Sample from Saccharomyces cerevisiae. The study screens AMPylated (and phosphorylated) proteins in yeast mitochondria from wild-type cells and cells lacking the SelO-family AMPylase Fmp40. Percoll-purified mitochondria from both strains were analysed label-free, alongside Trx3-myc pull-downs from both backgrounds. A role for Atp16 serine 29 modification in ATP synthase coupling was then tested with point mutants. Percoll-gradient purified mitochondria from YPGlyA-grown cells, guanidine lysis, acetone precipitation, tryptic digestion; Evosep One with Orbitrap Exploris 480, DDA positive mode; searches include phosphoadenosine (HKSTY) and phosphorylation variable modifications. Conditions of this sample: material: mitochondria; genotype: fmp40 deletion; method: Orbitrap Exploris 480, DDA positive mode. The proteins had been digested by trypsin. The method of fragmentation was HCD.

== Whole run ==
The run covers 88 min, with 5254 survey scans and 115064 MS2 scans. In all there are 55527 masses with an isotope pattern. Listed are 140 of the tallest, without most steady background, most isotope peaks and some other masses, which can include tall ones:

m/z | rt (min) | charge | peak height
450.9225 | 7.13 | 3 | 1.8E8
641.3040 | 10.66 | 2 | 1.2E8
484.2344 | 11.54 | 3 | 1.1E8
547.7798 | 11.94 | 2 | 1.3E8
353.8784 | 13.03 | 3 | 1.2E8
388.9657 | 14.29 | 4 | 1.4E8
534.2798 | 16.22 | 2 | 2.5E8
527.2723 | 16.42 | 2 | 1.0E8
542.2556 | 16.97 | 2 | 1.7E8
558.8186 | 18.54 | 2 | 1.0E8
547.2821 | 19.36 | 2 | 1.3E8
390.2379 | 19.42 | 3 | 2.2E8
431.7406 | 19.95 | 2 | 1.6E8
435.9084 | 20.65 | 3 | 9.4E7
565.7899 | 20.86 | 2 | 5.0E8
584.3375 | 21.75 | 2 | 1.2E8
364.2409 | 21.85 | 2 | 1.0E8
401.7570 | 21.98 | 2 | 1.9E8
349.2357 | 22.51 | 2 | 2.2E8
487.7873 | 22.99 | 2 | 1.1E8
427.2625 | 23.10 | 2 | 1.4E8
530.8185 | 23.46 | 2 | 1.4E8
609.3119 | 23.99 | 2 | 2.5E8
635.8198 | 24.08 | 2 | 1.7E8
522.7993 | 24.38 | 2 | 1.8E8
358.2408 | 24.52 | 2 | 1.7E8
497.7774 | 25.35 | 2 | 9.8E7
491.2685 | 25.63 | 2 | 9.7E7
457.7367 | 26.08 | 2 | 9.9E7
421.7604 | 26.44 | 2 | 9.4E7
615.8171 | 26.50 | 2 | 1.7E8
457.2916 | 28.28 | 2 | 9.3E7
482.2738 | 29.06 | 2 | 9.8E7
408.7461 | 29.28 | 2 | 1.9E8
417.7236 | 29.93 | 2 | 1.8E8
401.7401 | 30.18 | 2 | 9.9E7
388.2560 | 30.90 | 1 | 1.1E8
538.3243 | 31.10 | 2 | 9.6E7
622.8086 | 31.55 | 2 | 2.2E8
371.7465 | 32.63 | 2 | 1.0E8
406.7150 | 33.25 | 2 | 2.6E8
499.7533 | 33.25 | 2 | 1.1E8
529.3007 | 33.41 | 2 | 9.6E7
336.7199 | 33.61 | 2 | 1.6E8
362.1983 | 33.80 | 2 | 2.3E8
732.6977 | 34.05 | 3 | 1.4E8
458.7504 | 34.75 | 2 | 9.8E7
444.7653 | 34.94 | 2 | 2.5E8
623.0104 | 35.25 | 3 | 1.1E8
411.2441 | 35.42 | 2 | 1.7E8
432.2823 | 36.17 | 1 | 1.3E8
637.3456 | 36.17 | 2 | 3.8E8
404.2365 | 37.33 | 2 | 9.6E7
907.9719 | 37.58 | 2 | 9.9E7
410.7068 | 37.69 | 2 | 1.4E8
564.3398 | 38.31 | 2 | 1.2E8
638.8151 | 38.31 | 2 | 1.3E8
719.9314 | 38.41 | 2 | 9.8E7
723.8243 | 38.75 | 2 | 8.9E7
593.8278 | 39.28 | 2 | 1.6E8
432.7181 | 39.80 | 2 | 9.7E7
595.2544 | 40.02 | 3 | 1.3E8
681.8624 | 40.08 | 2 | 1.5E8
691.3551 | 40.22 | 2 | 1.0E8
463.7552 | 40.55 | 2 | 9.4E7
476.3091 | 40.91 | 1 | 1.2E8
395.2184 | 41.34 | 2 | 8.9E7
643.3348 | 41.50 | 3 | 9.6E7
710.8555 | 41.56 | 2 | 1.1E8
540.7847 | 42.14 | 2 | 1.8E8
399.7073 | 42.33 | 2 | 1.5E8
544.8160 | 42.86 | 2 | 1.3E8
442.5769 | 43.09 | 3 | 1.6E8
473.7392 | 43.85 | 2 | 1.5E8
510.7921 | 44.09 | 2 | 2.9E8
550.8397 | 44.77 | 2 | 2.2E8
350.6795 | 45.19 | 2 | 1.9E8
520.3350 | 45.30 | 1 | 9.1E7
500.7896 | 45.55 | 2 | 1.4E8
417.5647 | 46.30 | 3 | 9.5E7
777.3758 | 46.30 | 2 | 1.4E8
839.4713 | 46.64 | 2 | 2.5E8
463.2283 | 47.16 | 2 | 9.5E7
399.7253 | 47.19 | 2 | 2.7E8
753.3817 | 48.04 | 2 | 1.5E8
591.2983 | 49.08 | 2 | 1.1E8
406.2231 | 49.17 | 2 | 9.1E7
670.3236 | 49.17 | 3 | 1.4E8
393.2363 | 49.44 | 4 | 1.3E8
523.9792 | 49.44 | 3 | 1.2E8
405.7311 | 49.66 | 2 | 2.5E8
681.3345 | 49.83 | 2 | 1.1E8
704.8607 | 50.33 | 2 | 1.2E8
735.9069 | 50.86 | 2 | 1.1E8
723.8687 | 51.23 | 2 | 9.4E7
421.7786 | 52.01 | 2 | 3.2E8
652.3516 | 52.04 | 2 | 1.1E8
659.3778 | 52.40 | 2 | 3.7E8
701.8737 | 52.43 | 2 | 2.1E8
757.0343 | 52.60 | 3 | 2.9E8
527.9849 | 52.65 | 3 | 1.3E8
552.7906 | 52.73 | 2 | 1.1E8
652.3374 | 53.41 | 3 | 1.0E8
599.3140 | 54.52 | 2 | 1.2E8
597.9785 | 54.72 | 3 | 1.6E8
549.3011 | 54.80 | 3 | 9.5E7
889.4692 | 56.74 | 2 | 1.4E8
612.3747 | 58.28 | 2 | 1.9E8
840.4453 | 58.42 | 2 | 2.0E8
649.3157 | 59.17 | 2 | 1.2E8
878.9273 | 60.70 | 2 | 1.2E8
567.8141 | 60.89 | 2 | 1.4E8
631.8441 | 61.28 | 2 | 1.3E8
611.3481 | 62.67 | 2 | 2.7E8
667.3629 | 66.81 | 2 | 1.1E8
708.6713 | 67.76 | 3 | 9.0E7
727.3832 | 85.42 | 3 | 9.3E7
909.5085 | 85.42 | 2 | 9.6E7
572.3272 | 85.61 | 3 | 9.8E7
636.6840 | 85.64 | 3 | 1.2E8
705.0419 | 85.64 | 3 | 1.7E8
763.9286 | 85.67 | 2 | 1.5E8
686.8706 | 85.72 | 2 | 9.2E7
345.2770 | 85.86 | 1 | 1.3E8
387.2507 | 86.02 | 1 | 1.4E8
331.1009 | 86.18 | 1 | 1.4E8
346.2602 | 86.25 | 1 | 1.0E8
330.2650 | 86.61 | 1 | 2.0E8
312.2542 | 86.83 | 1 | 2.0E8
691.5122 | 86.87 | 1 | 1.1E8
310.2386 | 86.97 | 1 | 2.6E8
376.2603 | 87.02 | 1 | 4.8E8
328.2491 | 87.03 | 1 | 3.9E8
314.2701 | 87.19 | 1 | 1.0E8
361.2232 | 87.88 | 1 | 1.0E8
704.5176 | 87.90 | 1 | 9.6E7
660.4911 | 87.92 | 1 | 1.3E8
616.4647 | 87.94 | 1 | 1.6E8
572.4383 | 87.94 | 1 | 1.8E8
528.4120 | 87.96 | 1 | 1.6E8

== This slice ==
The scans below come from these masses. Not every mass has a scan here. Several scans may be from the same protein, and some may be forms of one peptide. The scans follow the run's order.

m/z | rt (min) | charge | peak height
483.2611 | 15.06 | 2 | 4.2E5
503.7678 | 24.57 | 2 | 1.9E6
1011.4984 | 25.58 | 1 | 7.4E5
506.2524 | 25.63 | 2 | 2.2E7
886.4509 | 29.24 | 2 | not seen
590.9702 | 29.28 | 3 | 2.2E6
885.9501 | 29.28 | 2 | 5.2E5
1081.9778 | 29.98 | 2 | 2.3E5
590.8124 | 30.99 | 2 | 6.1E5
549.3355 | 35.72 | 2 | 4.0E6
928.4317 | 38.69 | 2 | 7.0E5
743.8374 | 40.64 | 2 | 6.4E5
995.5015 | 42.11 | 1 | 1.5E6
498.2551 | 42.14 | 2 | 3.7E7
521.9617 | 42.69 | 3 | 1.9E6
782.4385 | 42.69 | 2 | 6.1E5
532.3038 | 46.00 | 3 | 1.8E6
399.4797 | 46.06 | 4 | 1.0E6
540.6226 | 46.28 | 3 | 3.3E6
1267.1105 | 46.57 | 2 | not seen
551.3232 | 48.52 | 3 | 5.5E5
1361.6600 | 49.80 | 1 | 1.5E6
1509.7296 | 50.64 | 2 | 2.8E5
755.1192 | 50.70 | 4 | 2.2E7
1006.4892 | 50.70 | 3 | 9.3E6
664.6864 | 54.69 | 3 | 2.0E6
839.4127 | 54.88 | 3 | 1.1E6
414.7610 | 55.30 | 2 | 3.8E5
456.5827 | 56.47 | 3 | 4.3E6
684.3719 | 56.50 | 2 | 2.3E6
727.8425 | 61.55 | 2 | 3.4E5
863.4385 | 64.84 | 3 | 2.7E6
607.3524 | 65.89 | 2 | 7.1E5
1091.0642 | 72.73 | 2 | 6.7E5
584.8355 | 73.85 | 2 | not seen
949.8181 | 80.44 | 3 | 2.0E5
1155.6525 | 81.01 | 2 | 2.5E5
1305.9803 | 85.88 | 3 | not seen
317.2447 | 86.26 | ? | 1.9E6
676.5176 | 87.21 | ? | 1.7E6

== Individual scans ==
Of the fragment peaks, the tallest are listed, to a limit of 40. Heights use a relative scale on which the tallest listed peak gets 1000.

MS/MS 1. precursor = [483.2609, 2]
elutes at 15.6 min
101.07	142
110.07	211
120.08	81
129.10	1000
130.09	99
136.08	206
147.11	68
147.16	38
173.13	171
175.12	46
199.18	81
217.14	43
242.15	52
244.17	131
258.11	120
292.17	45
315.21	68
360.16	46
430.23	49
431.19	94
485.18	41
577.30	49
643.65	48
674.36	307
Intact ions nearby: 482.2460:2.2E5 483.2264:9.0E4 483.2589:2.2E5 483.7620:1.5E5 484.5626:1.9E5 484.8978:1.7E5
Fragment ions: 147.11 (y1); 244.17 (y2); 315.21 (y3); 430.23 (y4); 577.30 (y5); 674.36 (y6); 292.17 (b2); 129.10 (y1-H2O); 130.09 (y1-NH3); 360.16 (internal PFN[+0.9840]); 431.19 (internal PFN[+0.9840]A); 120.08 (imm(F)); 136.08 (imm(Y))
Assignment: YKPFN[+0.9840]APK
Chance of being right: 98%
Other contenders: n/a

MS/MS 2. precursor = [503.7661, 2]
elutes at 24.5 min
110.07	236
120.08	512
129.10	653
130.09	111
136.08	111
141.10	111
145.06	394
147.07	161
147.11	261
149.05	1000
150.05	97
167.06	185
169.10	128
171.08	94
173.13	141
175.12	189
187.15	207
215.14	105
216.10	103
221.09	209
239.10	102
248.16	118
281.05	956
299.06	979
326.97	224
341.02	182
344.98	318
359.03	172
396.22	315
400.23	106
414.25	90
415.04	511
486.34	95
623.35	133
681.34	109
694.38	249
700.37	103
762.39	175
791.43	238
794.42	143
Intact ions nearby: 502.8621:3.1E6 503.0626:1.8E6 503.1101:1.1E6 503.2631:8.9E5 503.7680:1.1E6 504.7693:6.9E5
Fragment ions: 147.11 (y1); 623.35 (y5); 694.38 (y6); 791.43 (y7); 396.22 (y7++); 145.06 (b2); 216.10 (b3); 129.10 (y1-H2O); 130.09 (y1-NH3); 120.08 (imm(F))
Assignment: SGAPAFTVEK
Chance of being right: 99%
Other contenders: n/a

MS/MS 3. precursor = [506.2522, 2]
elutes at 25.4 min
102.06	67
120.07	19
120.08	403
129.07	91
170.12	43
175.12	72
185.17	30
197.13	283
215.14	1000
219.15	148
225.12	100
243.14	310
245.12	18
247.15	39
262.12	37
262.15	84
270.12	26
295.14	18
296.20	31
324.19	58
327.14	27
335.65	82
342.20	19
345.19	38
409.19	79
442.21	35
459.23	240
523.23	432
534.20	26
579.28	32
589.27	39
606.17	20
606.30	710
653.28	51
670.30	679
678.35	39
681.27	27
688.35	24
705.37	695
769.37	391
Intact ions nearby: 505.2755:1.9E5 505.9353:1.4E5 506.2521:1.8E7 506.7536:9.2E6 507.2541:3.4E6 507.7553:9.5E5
Fragment ions: 175.12 (y1); 262.15 (y2); 409.19 (y3); 523.23 (y4); 262.12 (y4++); 670.30 (y5); 335.65 (y5++); 769.37 (y6); 243.14 (b2); 342.20 (b3); 245.12 (y2-NH3); 345.19 (y3-CH4SO); 459.23 (y4-CH4SO); 606.30 (y5-CH4SO); 653.28 (y5-NH3); 327.14 (y5-NH3++); 705.37 (y6-CH4SO); 225.12 (b2-H2O); 324.19 (b3-H2O); 102.06 (a1); 215.14 (a2); 219.15 (internal VF-CO); 247.15 (internal VF); 120.08 (imm(F))
Assignment: EIVFNM[+15.9949]SR
Chance of being right: 99%
Other contenders: n/a

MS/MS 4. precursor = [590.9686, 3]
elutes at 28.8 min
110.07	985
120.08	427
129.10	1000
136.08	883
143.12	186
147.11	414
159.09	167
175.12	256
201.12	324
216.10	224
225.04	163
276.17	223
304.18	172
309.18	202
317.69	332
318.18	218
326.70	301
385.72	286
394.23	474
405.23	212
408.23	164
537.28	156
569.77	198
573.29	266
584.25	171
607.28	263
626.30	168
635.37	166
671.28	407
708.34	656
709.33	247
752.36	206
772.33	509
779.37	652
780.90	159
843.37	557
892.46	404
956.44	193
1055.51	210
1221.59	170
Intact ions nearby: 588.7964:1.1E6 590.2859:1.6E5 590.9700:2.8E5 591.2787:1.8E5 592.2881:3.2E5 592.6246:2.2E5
Fragment ions: 175.12 (y1); 584.25 (y4); 671.28 (y5); 772.33 (y6); 843.37 (y7); 956.44 (y8); 276.17 (b5++); 326.70 (b6++); 408.23 (b7++); 405.23 (y3-CH4SO); 607.28 (y5-CH4SO); 708.34 (y6-CH4SO); 779.37 (y7-CH4SO); 892.46 (y8-CH4SO); 1055.51 (y9-CH4SO); 317.69 (b6-H2O++); 318.18 (b6-NH3++); 110.07 (imm(H)); 120.08 (imm(F)); 136.08 (imm(Y))
Assignment: KATIHTYLATSDM[+15.9949]FR
Chance of being right: 99%
Other contenders: n/a

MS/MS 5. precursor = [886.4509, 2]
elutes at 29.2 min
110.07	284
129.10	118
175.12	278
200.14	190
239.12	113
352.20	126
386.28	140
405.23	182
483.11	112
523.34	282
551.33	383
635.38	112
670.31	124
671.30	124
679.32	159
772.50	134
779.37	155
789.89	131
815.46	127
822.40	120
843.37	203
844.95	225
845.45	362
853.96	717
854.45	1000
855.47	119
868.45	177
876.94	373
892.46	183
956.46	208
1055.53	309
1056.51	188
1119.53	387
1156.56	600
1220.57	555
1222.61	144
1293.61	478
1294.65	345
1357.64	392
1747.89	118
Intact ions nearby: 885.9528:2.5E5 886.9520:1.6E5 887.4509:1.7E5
Fragment ions: 175.12 (y1); 843.37 (y7); 956.46 (y8); 1119.53 (y9); 1220.57 (y10); 1357.64 (y11); 679.32 (y11++); 200.14 (b2); 551.33 (b5); 815.46 (b7); 405.23 (y3-CH4SO); 892.46 (y8-CH4SO); 1055.53 (y9-CH4SO); 670.31 (y11-H2O++); 789.89 (b14-H2O++); 523.34 (a5); 853.96 (precursor-CH4SO++); 876.94 (precursor-H2O++); 110.07 (imm(H))
Assignment: KATIHTYLATSDM[+15.9949]FR picked at isotope +1
Chance of being right: 99%
Other contenders: n/a

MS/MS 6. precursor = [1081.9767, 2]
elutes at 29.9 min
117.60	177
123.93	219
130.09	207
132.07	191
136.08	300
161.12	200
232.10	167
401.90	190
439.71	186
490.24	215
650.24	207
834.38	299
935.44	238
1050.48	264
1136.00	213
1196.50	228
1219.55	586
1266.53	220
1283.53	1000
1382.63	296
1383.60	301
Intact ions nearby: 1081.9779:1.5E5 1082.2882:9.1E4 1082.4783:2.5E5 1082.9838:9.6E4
Fragment ions: 490.24 (y4); 834.38 (y7); 935.44 (y8); 1196.50 (y10); 1283.53 (y11); 1382.63 (y12); 232.10 (b3); 130.09 (y1-NH3); 1266.53 (y11-NH3); 650.24 (b7-H2O); 1050.48 (b11-CH4SO); 136.08 (imm(Y))
Assignment: SGSYSADLVSM[+15.9949]NTSQEDVEK
Chance of being right: 90%
Other contenders: n/a

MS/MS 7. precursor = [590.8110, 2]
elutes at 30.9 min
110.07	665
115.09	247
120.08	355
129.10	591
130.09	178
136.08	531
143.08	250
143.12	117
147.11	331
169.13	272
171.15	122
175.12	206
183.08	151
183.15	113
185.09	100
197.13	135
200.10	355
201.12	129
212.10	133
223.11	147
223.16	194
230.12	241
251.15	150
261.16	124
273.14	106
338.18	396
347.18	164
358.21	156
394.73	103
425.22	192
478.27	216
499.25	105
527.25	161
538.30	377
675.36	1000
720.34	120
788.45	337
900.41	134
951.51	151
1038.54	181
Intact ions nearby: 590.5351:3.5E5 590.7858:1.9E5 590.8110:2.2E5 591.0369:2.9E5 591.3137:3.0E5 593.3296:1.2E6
Fragment ions: 175.12 (y1); 338.18 (y2); 425.22 (y3); 538.30 (y4); 675.36 (y5); 788.45 (y6); 394.73 (y6++); 951.51 (y7); 1038.54 (y8); 143.08 (b2); 230.12 (b3); 212.10 (b3-H2O); 115.09 (a2); 201.12 (internal LS); 223.16 (internal IH-CO); 251.15 (internal IH); 110.07 (imm(H)); 136.08 (imm(Y))
Assignment: AASYIHLSYR
Chance of being right: 99%
Other contenders: n/a

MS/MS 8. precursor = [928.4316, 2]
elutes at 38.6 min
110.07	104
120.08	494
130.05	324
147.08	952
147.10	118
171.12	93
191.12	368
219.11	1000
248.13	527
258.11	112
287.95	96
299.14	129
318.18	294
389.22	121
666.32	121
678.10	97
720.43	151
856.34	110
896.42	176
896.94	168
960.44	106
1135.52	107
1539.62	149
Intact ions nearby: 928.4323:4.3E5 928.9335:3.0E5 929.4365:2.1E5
Fragment ions: 147.08 (y1); 248.13 (y2); 960.44 (y10); 219.11 (b2); 318.18 (b3); 389.22 (b4); 666.32 (b6); 896.42 (b8); 130.05 (y1-NH3); 191.12 (a2); 171.12 (internal AV); 110.07 (imm(H)); 120.08 (imm(F))
Assignment: FAVANYTEHSLGSGSSTQ
Chance of being right: 90%
Other contenders: n/a

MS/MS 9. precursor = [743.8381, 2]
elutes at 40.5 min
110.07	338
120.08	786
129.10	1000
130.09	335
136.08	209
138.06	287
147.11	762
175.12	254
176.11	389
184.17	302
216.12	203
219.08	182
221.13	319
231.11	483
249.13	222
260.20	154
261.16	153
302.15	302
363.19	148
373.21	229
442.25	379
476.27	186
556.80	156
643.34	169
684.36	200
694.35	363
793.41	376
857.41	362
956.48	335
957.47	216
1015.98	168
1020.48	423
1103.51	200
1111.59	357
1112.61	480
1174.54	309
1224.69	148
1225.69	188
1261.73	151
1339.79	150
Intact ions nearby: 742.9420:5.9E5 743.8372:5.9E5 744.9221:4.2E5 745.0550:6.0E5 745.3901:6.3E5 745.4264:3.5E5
Fragment ions: 147.11 (y1); 363.19 (y3); 476.27 (y4); 694.35 (y6); 857.41 (y7); 1020.48 (y8); 249.13 (b2); 129.10 (y1-H2O); 130.09 (y1-NH3); 793.41 (y7-CH4SO); 956.48 (y8-CH4SO); 1103.51 (y9-CH4SO); 231.11 (b2-H2O); 302.15 (b3-H2O); 221.13 (a2); 120.08 (imm(F)); 136.08 (imm(Y))
Assignment: FTAM[+15.9949]YYAM[+15.9949]LSEK
Chance of being right: 99%
Other contenders: n/a

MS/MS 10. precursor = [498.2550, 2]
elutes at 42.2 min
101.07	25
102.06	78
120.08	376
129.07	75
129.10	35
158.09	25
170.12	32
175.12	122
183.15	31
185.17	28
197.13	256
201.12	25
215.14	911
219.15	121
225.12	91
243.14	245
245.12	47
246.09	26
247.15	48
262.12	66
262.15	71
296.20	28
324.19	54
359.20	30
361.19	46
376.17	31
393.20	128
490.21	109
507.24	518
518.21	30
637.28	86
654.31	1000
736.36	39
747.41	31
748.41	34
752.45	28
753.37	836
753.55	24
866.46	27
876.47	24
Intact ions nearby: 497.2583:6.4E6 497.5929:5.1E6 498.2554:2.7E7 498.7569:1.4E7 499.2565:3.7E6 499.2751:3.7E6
Against scan 3, the neutral mass is about 15.99 Da lighter. The peaks in common include that scan's b2, y1 and y2. Shifted by that mass: scan 3's y3 to 393.20, y4 to 507.24, y5 to 654.31, y6 to 753.37.
Fragment ions: 175.12 (y1); 262.15 (y2); 393.20 (y3); 507.24 (y4); 654.31 (y5); 753.37 (y6); 866.46 (y7); 243.14 (b2); 158.09 (y1-NH3); 245.12 (y2-NH3); 376.17 (y3-NH3); 490.21 (y4-NH3); 637.28 (y5-NH3); 225.12 (b2-H2O); 324.19 (b3-H2O); 102.06 (a1); 215.14 (a2); 219.15 (internal VF-CO); 246.09 (internal NM); 247.15 (internal VF); 262.12 (internal FN); 361.19 (internal VFN); 120.08 (imm(F))
Assignment: EIVFNMSR
Chance of being right: 99%
Other contenders: n/a

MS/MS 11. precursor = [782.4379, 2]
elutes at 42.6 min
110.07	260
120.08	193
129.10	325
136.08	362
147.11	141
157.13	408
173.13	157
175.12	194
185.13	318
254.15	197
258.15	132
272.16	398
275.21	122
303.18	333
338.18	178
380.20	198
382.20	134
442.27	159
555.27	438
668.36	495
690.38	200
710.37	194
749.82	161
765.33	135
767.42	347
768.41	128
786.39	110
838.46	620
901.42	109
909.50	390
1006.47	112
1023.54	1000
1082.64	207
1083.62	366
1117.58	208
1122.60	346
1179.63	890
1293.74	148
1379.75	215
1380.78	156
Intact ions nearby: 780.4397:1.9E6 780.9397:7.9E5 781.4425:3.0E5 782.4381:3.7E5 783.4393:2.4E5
Fragment ions: 175.12 (y1); 303.18 (y3); 555.27 (y5); 668.36 (y6); 767.42 (y7); 838.46 (y8); 909.50 (y9); 1023.54 (y10); 1122.60 (y11); 1179.63 (y12); 1379.75 (y14); 690.38 (y14++); 185.13 (b2); 272.16 (b3); 442.27 (b5); 254.15 (b3-H2O); 157.13 (a2); 258.15 (internal SLG); 110.07 (imm(H))
Assignment: AISLGVNAAVIHDAGR
Chance of being right: 99%
Other contenders: n/a

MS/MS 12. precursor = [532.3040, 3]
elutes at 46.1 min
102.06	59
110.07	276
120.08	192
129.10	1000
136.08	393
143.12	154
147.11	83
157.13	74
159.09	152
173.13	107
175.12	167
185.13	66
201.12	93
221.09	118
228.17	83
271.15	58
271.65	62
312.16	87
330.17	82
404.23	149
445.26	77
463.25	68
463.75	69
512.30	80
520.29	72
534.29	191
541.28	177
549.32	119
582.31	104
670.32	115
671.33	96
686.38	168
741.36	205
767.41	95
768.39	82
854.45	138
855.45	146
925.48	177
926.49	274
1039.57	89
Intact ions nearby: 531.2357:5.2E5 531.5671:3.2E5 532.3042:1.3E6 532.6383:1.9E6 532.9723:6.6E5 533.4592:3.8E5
Fragment ions: 175.12 (y1); 404.23 (y4); 541.28 (y5); 271.15 (y5++); 670.32 (y6); 741.36 (y7); 854.45 (y8); 925.48 (y9); 463.25 (y9++); 228.17 (b2); 312.16 (internal ESI-H2O); 330.17 (internal ESI); 102.06 (imm(E)); 110.07 (imm(H)); 463.75 (y9++ 13C); 855.45 (y8 13C)
Assignment: VKESIIALAEHAASR
Chance of being right: 99%
Other contenders: n/a

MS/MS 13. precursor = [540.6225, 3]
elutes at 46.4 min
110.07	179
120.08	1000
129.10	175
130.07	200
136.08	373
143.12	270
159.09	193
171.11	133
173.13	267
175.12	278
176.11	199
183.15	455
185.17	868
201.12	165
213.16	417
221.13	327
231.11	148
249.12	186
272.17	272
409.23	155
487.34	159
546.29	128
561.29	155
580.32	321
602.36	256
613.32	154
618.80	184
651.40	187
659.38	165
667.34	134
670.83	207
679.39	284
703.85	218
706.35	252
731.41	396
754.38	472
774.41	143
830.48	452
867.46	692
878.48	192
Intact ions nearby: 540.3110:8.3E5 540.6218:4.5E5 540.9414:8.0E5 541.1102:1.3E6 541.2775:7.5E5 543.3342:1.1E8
Fragment ions: no assignments
Assignment: unassigned

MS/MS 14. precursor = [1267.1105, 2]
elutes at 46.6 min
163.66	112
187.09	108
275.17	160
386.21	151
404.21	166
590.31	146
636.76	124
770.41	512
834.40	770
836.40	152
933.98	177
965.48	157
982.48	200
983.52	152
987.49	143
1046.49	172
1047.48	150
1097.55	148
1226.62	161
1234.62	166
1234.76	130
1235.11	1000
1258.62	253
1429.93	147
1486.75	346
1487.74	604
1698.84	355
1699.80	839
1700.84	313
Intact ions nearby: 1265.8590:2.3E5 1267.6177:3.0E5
Fragment ions: 275.17 (y2); 404.21 (y3); 590.31 (y5); 834.40 (y7); 1046.49 (y9); 965.48 (y17++); 987.49 (b8); 1486.75 (b13); 1698.84 (b15); 386.21 (y3-H2O); 770.41 (y7-CH4SO); 982.48 (y9-CH4SO); 1234.62 (precursor-CH4SO++); 1235.11 (precursor-CH4SO++ 13C)
Assignment: WLSTDLRDGNQSLPDPM[+15.9949]SVEQK picked at isotope +1
Chance of being right: 85%
Other contenders: n/a

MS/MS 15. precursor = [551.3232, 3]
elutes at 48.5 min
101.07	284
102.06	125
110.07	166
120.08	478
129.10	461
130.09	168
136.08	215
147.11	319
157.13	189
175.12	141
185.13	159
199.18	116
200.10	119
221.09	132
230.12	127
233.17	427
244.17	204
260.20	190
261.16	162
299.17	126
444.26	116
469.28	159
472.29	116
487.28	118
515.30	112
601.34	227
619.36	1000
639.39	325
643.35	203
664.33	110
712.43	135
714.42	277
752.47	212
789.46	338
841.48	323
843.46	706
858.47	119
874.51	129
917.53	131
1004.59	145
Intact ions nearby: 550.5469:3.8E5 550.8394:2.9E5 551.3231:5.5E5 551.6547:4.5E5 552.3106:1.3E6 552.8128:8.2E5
Fragment ions: 147.11 (y1); 244.17 (y2); 469.28 (y5); 639.39 (y7); 752.47 (y8); 230.12 (b2); 129.10 (y1-H2O); 130.09 (y1-NH3); 101.07 (imm(Q))
Assignment: TQIAAGSATVLGLGPAPK
Chance of being right: 90%
Other contenders: n/a
Probably mixed in: FIELEVTPR (2+), giving 175.12 (y1); 261.16 (b2); 472.29 (y4); 601.34 (y5); 714.42 (y6); 843.46 (y7)

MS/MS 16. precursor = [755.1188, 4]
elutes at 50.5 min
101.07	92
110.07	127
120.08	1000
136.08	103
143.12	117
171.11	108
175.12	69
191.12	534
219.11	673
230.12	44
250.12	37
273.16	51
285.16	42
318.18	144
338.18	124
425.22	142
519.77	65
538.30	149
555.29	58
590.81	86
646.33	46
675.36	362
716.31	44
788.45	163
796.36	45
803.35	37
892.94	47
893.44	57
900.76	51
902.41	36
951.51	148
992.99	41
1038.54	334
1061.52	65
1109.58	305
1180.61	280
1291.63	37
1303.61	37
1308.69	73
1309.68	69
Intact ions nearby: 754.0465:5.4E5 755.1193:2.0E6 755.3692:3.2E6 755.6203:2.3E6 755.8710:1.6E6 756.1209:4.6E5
Relative to scan 7, the neutral mass is about 1836.84 Da heavier. Recurring here: scan 7's y1, y2, y3, y4, y5, y6, y7 and y8.
Fragment ions: 175.12 (y1); 338.18 (y2); 425.22 (y3); 538.30 (y4); 675.36 (y5); 788.45 (y6); 951.51 (y7); 1038.54 (y8); 519.77 (y8++); 1109.58 (y9); 555.29 (y9++); 1180.61 (y10); 590.81 (y10++); 892.94 (y17++); 992.99 (y19++); 1061.52 (y20++); 900.76 (y25+++); 219.11 (b2); 318.18 (b3); 646.33 (y11-NH3++); 796.36 (b16-NH3++); 191.12 (a2); 143.12 (internal AV-CO); 171.11 (internal AV); 230.12 (internal TQ); 285.16 (internal VAN); 101.07 (imm(Q)); 110.07 (imm(H)); 120.08 (imm(F)); 136.08 (imm(Y)); 893.44 (y17++ 13C)
Assignment: FAVANYTEHSLGSGSSTQAASYIHLSYR
Chance of being right: 99%
Other contenders: n/a

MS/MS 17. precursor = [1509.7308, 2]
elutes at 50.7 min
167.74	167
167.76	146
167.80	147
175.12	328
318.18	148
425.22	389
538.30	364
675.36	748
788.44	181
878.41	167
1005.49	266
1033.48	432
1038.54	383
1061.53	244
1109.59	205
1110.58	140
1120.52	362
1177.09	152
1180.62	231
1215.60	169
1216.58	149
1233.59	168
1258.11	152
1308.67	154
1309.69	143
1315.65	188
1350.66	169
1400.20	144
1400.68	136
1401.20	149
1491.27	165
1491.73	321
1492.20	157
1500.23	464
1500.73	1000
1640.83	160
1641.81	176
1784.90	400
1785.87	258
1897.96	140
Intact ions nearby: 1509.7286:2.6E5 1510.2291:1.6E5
Fragment ions: 175.12 (y1); 425.22 (y3); 538.30 (y4); 675.36 (y5); 788.44 (y6); 1038.54 (y8); 1109.59 (y9); 1180.62 (y10); 1308.67 (y11); 1640.83 (y15); 1784.90 (y17); 1897.96 (y18); 1061.53 (y20++); 1258.11 (y23++); 1350.66 (y25++); 1400.20 (y26++); 318.18 (b3); 1033.48 (b9); 1120.52 (b10); 1233.59 (b11); 878.41 (b8-H2O); 1215.60 (b11-H2O); 1216.58 (b11-NH3); 1005.49 (a9); 1500.23 (precursor-H2O++); 1500.73 (precursor-NH3++)
Assignment: FAVANYTEHSLGSGSSTQAASYIHLSYR picked at isotope +1
Chance of being right: 99%
Other contenders: n/a

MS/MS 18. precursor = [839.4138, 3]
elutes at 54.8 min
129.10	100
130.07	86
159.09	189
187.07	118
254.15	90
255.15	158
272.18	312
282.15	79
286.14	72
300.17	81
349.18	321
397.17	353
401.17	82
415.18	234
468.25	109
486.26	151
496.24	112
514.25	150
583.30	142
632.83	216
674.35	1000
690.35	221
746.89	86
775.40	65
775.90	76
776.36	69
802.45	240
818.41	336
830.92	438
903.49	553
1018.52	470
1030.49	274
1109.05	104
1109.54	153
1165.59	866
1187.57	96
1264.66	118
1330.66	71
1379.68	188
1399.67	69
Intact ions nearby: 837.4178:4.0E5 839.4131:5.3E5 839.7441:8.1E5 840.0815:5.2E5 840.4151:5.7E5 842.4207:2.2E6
Fragment ions: 818.41 (y7); 1030.49 (y9); 1165.59 (y21++); 300.17 (b2); 129.10 (y1-H2O); 486.26 (y4-NH3); 514.25 (b9-NH3++); 272.18 (a2); 159.09 (imm(W))
Assignment: WLSTDLRDGNQSLPDPMSVEQK
Chance of being right: 60%
Other contenders: n/a

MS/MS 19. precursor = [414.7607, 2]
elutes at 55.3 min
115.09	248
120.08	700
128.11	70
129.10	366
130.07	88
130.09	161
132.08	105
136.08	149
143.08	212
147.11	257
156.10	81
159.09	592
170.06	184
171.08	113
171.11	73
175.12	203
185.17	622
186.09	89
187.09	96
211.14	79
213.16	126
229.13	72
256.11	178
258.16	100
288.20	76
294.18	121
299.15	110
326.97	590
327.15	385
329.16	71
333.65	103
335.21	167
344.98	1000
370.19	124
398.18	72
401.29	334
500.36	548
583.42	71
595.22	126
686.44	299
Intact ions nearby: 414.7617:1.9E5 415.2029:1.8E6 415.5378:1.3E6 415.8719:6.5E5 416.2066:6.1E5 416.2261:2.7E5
Fragment ions: 175.12 (y1); 288.20 (y2); 401.29 (y3); 500.36 (y4); 686.44 (y5); 143.08 (b2); 329.16 (b3); 335.21 (y5-NH3++); 115.09 (a2); 159.09 (imm(W))
Assignment: AAWVILR
Chance of being right: 98%
Other contenders: n/a

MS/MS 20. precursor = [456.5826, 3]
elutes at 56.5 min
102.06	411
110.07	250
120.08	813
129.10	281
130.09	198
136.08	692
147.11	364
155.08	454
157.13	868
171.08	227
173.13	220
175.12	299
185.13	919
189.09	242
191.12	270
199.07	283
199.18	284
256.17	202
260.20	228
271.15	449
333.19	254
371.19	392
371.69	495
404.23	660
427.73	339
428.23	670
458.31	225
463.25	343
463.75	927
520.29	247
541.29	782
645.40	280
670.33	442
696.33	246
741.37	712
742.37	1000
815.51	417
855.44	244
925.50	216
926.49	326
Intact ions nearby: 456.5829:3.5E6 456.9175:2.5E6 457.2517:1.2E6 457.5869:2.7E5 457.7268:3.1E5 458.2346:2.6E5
Against scan 12, the neutral mass is about 227.16 Da lighter. Recurring here: that scan's y1, y4, y5, y5++, y6, y7, y9 and y9++.
Fragment ions: 175.12 (y1); 333.19 (y3); 404.23 (y4); 541.29 (y5); 271.15 (y5++); 670.33 (y6); 741.37 (y7); 371.19 (y7++); 427.73 (y8++); 925.50 (y9); 463.25 (y9++); 199.07 (b2-H2O); 102.06 (a1); 189.09 (a2); 256.17 (internal ALA); 110.07 (imm(H))
Assignment: ESIIALAEHAASR
Chance of being right: 99%
Other contenders: n/a

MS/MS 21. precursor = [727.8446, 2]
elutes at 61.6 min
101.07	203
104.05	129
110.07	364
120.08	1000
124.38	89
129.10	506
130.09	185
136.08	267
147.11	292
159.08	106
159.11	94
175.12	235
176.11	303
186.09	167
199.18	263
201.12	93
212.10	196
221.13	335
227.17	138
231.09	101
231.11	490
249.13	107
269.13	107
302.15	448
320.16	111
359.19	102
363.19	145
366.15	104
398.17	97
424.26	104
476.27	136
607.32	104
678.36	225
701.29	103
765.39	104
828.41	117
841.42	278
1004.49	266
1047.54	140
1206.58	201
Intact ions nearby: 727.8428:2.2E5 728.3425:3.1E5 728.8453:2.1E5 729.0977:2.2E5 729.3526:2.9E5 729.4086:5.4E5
Against scan 9, the neutral mass is about 31.99 Da lighter. Recurring here: that scan's b2, y1, y3 and y4.
Fragment ions: 147.11 (y1); 363.19 (y3); 476.27 (y4); 607.32 (y5); 678.36 (y6); 841.42 (y7); 1004.49 (y8); 249.13 (b2); 320.16 (b3); 129.10 (y1-H2O); 130.09 (y1-NH3); 231.11 (b2-H2O); 302.15 (b3-H2O); 221.13 (a2); 201.12 (internal LS); 398.17 (internal YYA); 104.05 (imm(M)); 120.08 (imm(F)); 136.08 (imm(Y))
Assignment: FTAMYYAMLSEK
Chance of being right: 99%
Other contenders: n/a

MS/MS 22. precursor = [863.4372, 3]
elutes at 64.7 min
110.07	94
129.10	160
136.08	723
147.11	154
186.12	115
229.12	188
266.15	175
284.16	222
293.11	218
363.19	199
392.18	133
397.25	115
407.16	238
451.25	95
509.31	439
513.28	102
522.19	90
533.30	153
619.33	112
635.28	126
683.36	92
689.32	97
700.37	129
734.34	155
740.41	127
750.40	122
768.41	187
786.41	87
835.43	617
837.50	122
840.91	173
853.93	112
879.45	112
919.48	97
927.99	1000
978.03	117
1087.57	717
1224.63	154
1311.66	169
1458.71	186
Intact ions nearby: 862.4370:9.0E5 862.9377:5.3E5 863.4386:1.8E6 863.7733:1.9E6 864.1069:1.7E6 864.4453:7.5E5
Fragment ions: 147.11 (y1); 363.19 (y3); 533.30 (y5); 1087.57 (y11); 1224.63 (y12); 1311.66 (y13); 1458.71 (y14); 786.41 (y15++); 879.45 (y17++); 927.99 (y18++); 229.12 (b2); 392.18 (b3); 635.28 (b5); 734.34 (b6); 129.10 (y1-H2O); 919.48 (y18-NH3++); 266.15 (internal VPS-H2O); 284.16 (internal VPS); 293.11 (internal YE); 407.16 (internal YEN); 522.19 (internal DYEN); 110.07 (imm(H)); 136.08 (imm(Y))
Assignment: LDYENVPSVIFSHPEAGSIGISEK
Chance of being right: 99%
Other contenders: n/a

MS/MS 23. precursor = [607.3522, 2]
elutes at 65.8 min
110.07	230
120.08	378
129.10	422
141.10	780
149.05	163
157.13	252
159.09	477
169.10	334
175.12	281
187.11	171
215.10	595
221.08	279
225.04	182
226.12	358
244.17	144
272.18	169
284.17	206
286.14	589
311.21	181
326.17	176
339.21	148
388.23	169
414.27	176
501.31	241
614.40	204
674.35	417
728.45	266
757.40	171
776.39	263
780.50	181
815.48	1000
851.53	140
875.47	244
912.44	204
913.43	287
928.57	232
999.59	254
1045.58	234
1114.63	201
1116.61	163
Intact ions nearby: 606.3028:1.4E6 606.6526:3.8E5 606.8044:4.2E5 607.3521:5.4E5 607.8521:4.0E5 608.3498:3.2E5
Fragment ions: 175.12 (y1); 388.23 (y3); 501.31 (y4); 614.40 (y5); 728.45 (y6); 815.48 (y7); 928.57 (y8); 999.59 (y9); 1114.63 (y10); 215.10 (b2); 286.14 (b3); 187.11 (a2)
Assignment: VDALSNLLNVR
Chance of being right: 99%
Other contenders: n/a

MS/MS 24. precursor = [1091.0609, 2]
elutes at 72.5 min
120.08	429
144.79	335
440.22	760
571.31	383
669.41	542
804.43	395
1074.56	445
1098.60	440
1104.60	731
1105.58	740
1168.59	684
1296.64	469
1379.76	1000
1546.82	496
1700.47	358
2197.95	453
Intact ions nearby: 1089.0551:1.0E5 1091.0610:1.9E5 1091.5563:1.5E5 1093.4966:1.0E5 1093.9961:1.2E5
Fragment ions: 804.43 (y7); 1168.59 (y10); 1296.64 (y11); 571.31 (b6); 440.22 (b5-H2O)
Assignment: DAVTALNSLQSNYANIM[+15.9949]AIR
Chance of being right: 60%
Other contenders: n/a

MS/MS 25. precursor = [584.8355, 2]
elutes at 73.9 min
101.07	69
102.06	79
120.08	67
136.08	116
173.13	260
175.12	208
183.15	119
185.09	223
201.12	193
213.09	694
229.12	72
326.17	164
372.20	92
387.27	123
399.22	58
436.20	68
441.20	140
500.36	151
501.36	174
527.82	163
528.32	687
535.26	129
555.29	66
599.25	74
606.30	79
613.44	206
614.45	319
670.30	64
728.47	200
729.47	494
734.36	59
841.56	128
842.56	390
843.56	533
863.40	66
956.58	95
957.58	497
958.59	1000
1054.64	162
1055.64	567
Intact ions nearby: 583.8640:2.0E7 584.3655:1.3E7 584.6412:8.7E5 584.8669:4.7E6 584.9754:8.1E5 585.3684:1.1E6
Fragment ions: 175.12 (y1); 728.47 (y5); 956.58 (y7); 213.09 (b2); 441.20 (b4); 185.09 (a2); 101.07 (imm(Q)); 102.06 (imm(E))
Assignment: DPEVIRQRR
Chance of being right: 90%
Other contenders: n/a
Probably mixed in: IPDIDLIVIR (2+), giving 326.17 (b3); 387.27 (y3); 500.36 (y4); 613.44 (y5); 841.56 (y7)

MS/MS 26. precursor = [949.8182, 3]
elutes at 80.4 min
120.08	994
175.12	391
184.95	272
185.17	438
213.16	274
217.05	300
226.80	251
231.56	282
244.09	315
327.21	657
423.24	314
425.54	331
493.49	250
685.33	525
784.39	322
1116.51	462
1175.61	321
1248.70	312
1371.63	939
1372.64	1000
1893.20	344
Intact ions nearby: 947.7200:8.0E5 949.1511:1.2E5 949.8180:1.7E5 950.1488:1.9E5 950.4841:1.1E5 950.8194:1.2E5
Fragment ions: 175.12 (y1); 423.24 (y3); 685.33 (y5); 1116.51 (y9); 1371.63 (y12); 213.16 (b2); 327.21 (b3); 185.17 (a2); 120.08 (imm(F)); 1372.64 (y12 13C)
Assignment: LVNIGFKEIEVSFPSASQTDFDFTR
Chance of being right: 90%
Other contenders: n/a

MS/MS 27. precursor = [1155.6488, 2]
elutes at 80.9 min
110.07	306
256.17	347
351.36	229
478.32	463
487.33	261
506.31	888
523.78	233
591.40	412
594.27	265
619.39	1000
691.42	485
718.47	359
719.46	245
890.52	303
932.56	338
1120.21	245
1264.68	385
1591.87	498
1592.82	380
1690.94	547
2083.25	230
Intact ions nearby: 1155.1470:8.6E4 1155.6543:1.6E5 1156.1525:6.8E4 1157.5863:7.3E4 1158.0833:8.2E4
Fragment ions: 487.33 (y5); 691.42 (y7); 932.56 (y9); 1591.87 (y16); 1690.94 (y17); 256.17 (b3); 506.31 (b5); 619.39 (b6); 718.47 (b7); 890.52 (b9); 1264.68 (b13); 523.78 (b11-H2O++); 478.32 (a5); 591.40 (a6); 110.07 (imm(H))
Assignment: VVGLHIVGDSSAEILQGFGVAIK picked at isotope +1
Chance of being right: 90%
Other contenders: n/a

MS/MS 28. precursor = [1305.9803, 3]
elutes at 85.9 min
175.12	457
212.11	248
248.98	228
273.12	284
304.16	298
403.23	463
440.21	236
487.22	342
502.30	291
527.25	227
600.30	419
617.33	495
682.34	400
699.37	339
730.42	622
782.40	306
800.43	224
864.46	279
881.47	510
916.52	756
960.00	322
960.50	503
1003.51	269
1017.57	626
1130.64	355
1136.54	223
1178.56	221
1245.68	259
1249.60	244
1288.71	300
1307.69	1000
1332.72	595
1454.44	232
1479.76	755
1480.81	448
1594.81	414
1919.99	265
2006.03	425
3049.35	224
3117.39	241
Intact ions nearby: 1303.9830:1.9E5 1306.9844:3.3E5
Fragment ions: 175.12 (y1); 304.16 (y2); 403.23 (y3); 502.30 (y4); 617.33 (y5); 730.42 (y6); 916.52 (y8); 1017.57 (y9); 1130.64 (y10); 1245.68 (y11); 1332.72 (y12); 1479.76 (y13); 1594.81 (y14); 960.00 (y17++); 2006.03 (y18); 1003.51 (y18++); 273.12 (b3); 487.22 (b5); 600.30 (b6); 699.37 (b7); 800.43 (b8); 682.34 (b7-NH3); 782.40 (b8-H2O); 881.47 (b9-H2O); 212.11 (internal PN); 440.21 (internal PNLD); 960.50 (y17++ 13C)
Assignment: TGNVDLVTVAM[+15.9949]NMYTQGVSPNLDFSDLTSVLDVVER
Chance of being right: 60%
Other contenders: TGNVDLVTVAMNM[+15.9949]YTQGVSPNLDFSDLTSVLDVVER [40%]

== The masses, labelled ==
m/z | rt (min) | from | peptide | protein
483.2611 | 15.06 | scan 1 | YKPFN[+0.9840]APK | LEU4
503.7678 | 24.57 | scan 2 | SGAPAFTVEK | MET7
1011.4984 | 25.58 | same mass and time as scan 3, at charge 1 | EIVFNM[+15.9949]SR | LEU4 (or a close relative)
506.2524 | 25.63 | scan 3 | EIVFNM[+15.9949]SR | LEU4 (or a close relative)
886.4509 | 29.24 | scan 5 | KATIHTYLATSDM[+15.9949]FR picked at isotope +1 | LEU4
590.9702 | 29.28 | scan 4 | KATIHTYLATSDM[+15.9949]FR | LEU4
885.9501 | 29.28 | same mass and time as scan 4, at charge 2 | KATIHTYLATSDM[+15.9949]FR | LEU4
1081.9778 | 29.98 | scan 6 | SGSYSADLVSM[+15.9949]NTSQEDVEK | MET7
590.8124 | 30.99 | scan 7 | AASYIHLSYR | LEU4
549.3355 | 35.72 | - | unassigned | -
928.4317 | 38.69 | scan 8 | FAVANYTEHSLGSGSSTQ | LEU4
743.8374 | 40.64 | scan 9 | FTAM[+15.9949]YYAM[+15.9949]LSEK | GLR1
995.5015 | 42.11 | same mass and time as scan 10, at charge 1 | EIVFNMSR | LEU4 (or a close relative)
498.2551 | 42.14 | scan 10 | EIVFNMSR | LEU4 (or a close relative)
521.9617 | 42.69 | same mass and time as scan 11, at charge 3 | AISLGVNAAVIHDAGR | PTH2
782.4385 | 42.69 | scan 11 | AISLGVNAAVIHDAGR | PTH2
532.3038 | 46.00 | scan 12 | VKESIIALAEHAASR | LEU4
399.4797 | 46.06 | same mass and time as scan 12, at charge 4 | VKESIIALAEHAASR | LEU4
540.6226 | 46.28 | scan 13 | unassigned | -
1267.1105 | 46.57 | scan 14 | WLSTDLRDGNQSLPDPM[+15.9949]SVEQK picked at isotope +1 | LEU4
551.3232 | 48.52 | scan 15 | TQIAAGSATVLGLGPAPK | PTH2
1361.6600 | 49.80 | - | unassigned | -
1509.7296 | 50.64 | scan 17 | FAVANYTEHSLGSGSSTQAASYIHLSYR picked at isotope +1 | LEU4
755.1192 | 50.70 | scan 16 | FAVANYTEHSLGSGSSTQAASYIHLSYR | LEU4
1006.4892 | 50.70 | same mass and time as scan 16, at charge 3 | FAVANYTEHSLGSGSSTQAASYIHLSYR | LEU4
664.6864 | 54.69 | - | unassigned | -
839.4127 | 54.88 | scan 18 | WLSTDLRDGNQSLPDPMSVEQK (uncertain) | LEU4, if the peptide is right
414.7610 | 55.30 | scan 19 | AAWVILR | LEU4
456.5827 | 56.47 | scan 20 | ESIIALAEHAASR | LEU4
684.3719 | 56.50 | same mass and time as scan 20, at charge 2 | ESIIALAEHAASR | LEU4
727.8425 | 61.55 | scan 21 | FTAMYYAMLSEK | GLR1
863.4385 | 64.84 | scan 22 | LDYENVPSVIFSHPEAGSIGISEK | GLR1
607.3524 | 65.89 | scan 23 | VDALSNLLNVR | LEU4
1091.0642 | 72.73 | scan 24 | DAVTALNSLQSNYANIM[+15.9949]AIR (uncertain) | MET7, if the peptide is right
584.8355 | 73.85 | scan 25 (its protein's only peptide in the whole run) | DPEVIRQRR | RDS1 (rests on one peptide)
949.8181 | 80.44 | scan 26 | LVNIGFKEIEVSFPSASQTDFDFTR | LEU4
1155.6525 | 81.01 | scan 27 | VVGLHIVGDSSAEILQGFGVAIK picked at isotope +1 | GLR1
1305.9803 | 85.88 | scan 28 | TGNVDLVTVAM[+15.9949]NMYTQGVSPNLDFSDLTSVLDVVER (site uncertain) | LEU4
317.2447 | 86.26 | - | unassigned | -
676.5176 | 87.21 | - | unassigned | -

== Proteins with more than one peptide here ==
- Scans 1, 3, 4, 5, 7, 8, 10, 12, 14, 16, 17, 19, 20, 23, 26 and 28: 13 peptides of 2-isopropylmalate synthase (LEU4, P06208). These scans cover residues 2-16, 39-46, 63-84, 91-115, 150-172, 309-344, 422-428 and 522-560 of its 619 residues. 1 of the peptides could also come from a close relative. Scan 18 may belong here too.
- Scans 2 and 6: 2 peptides of Folylpolyglutamate synthase (MET7, Q08645). These scans cover residues 283-292 and 463-482 of its 548 residues. Scan 24 may belong here too.
- Scans 9, 21, 22 and 27: 3 peptides of Glutathione reductase (GLR1, P41921). These scans cover residues 367-390, 408-419 and 435-457 of its 483 residues.
- Scans 11 and 15: 2 peptides of Peptidyl-tRNA hydrolase 2 (PTH2, P34222). These scans cover residues 162-195 of its 208 residues.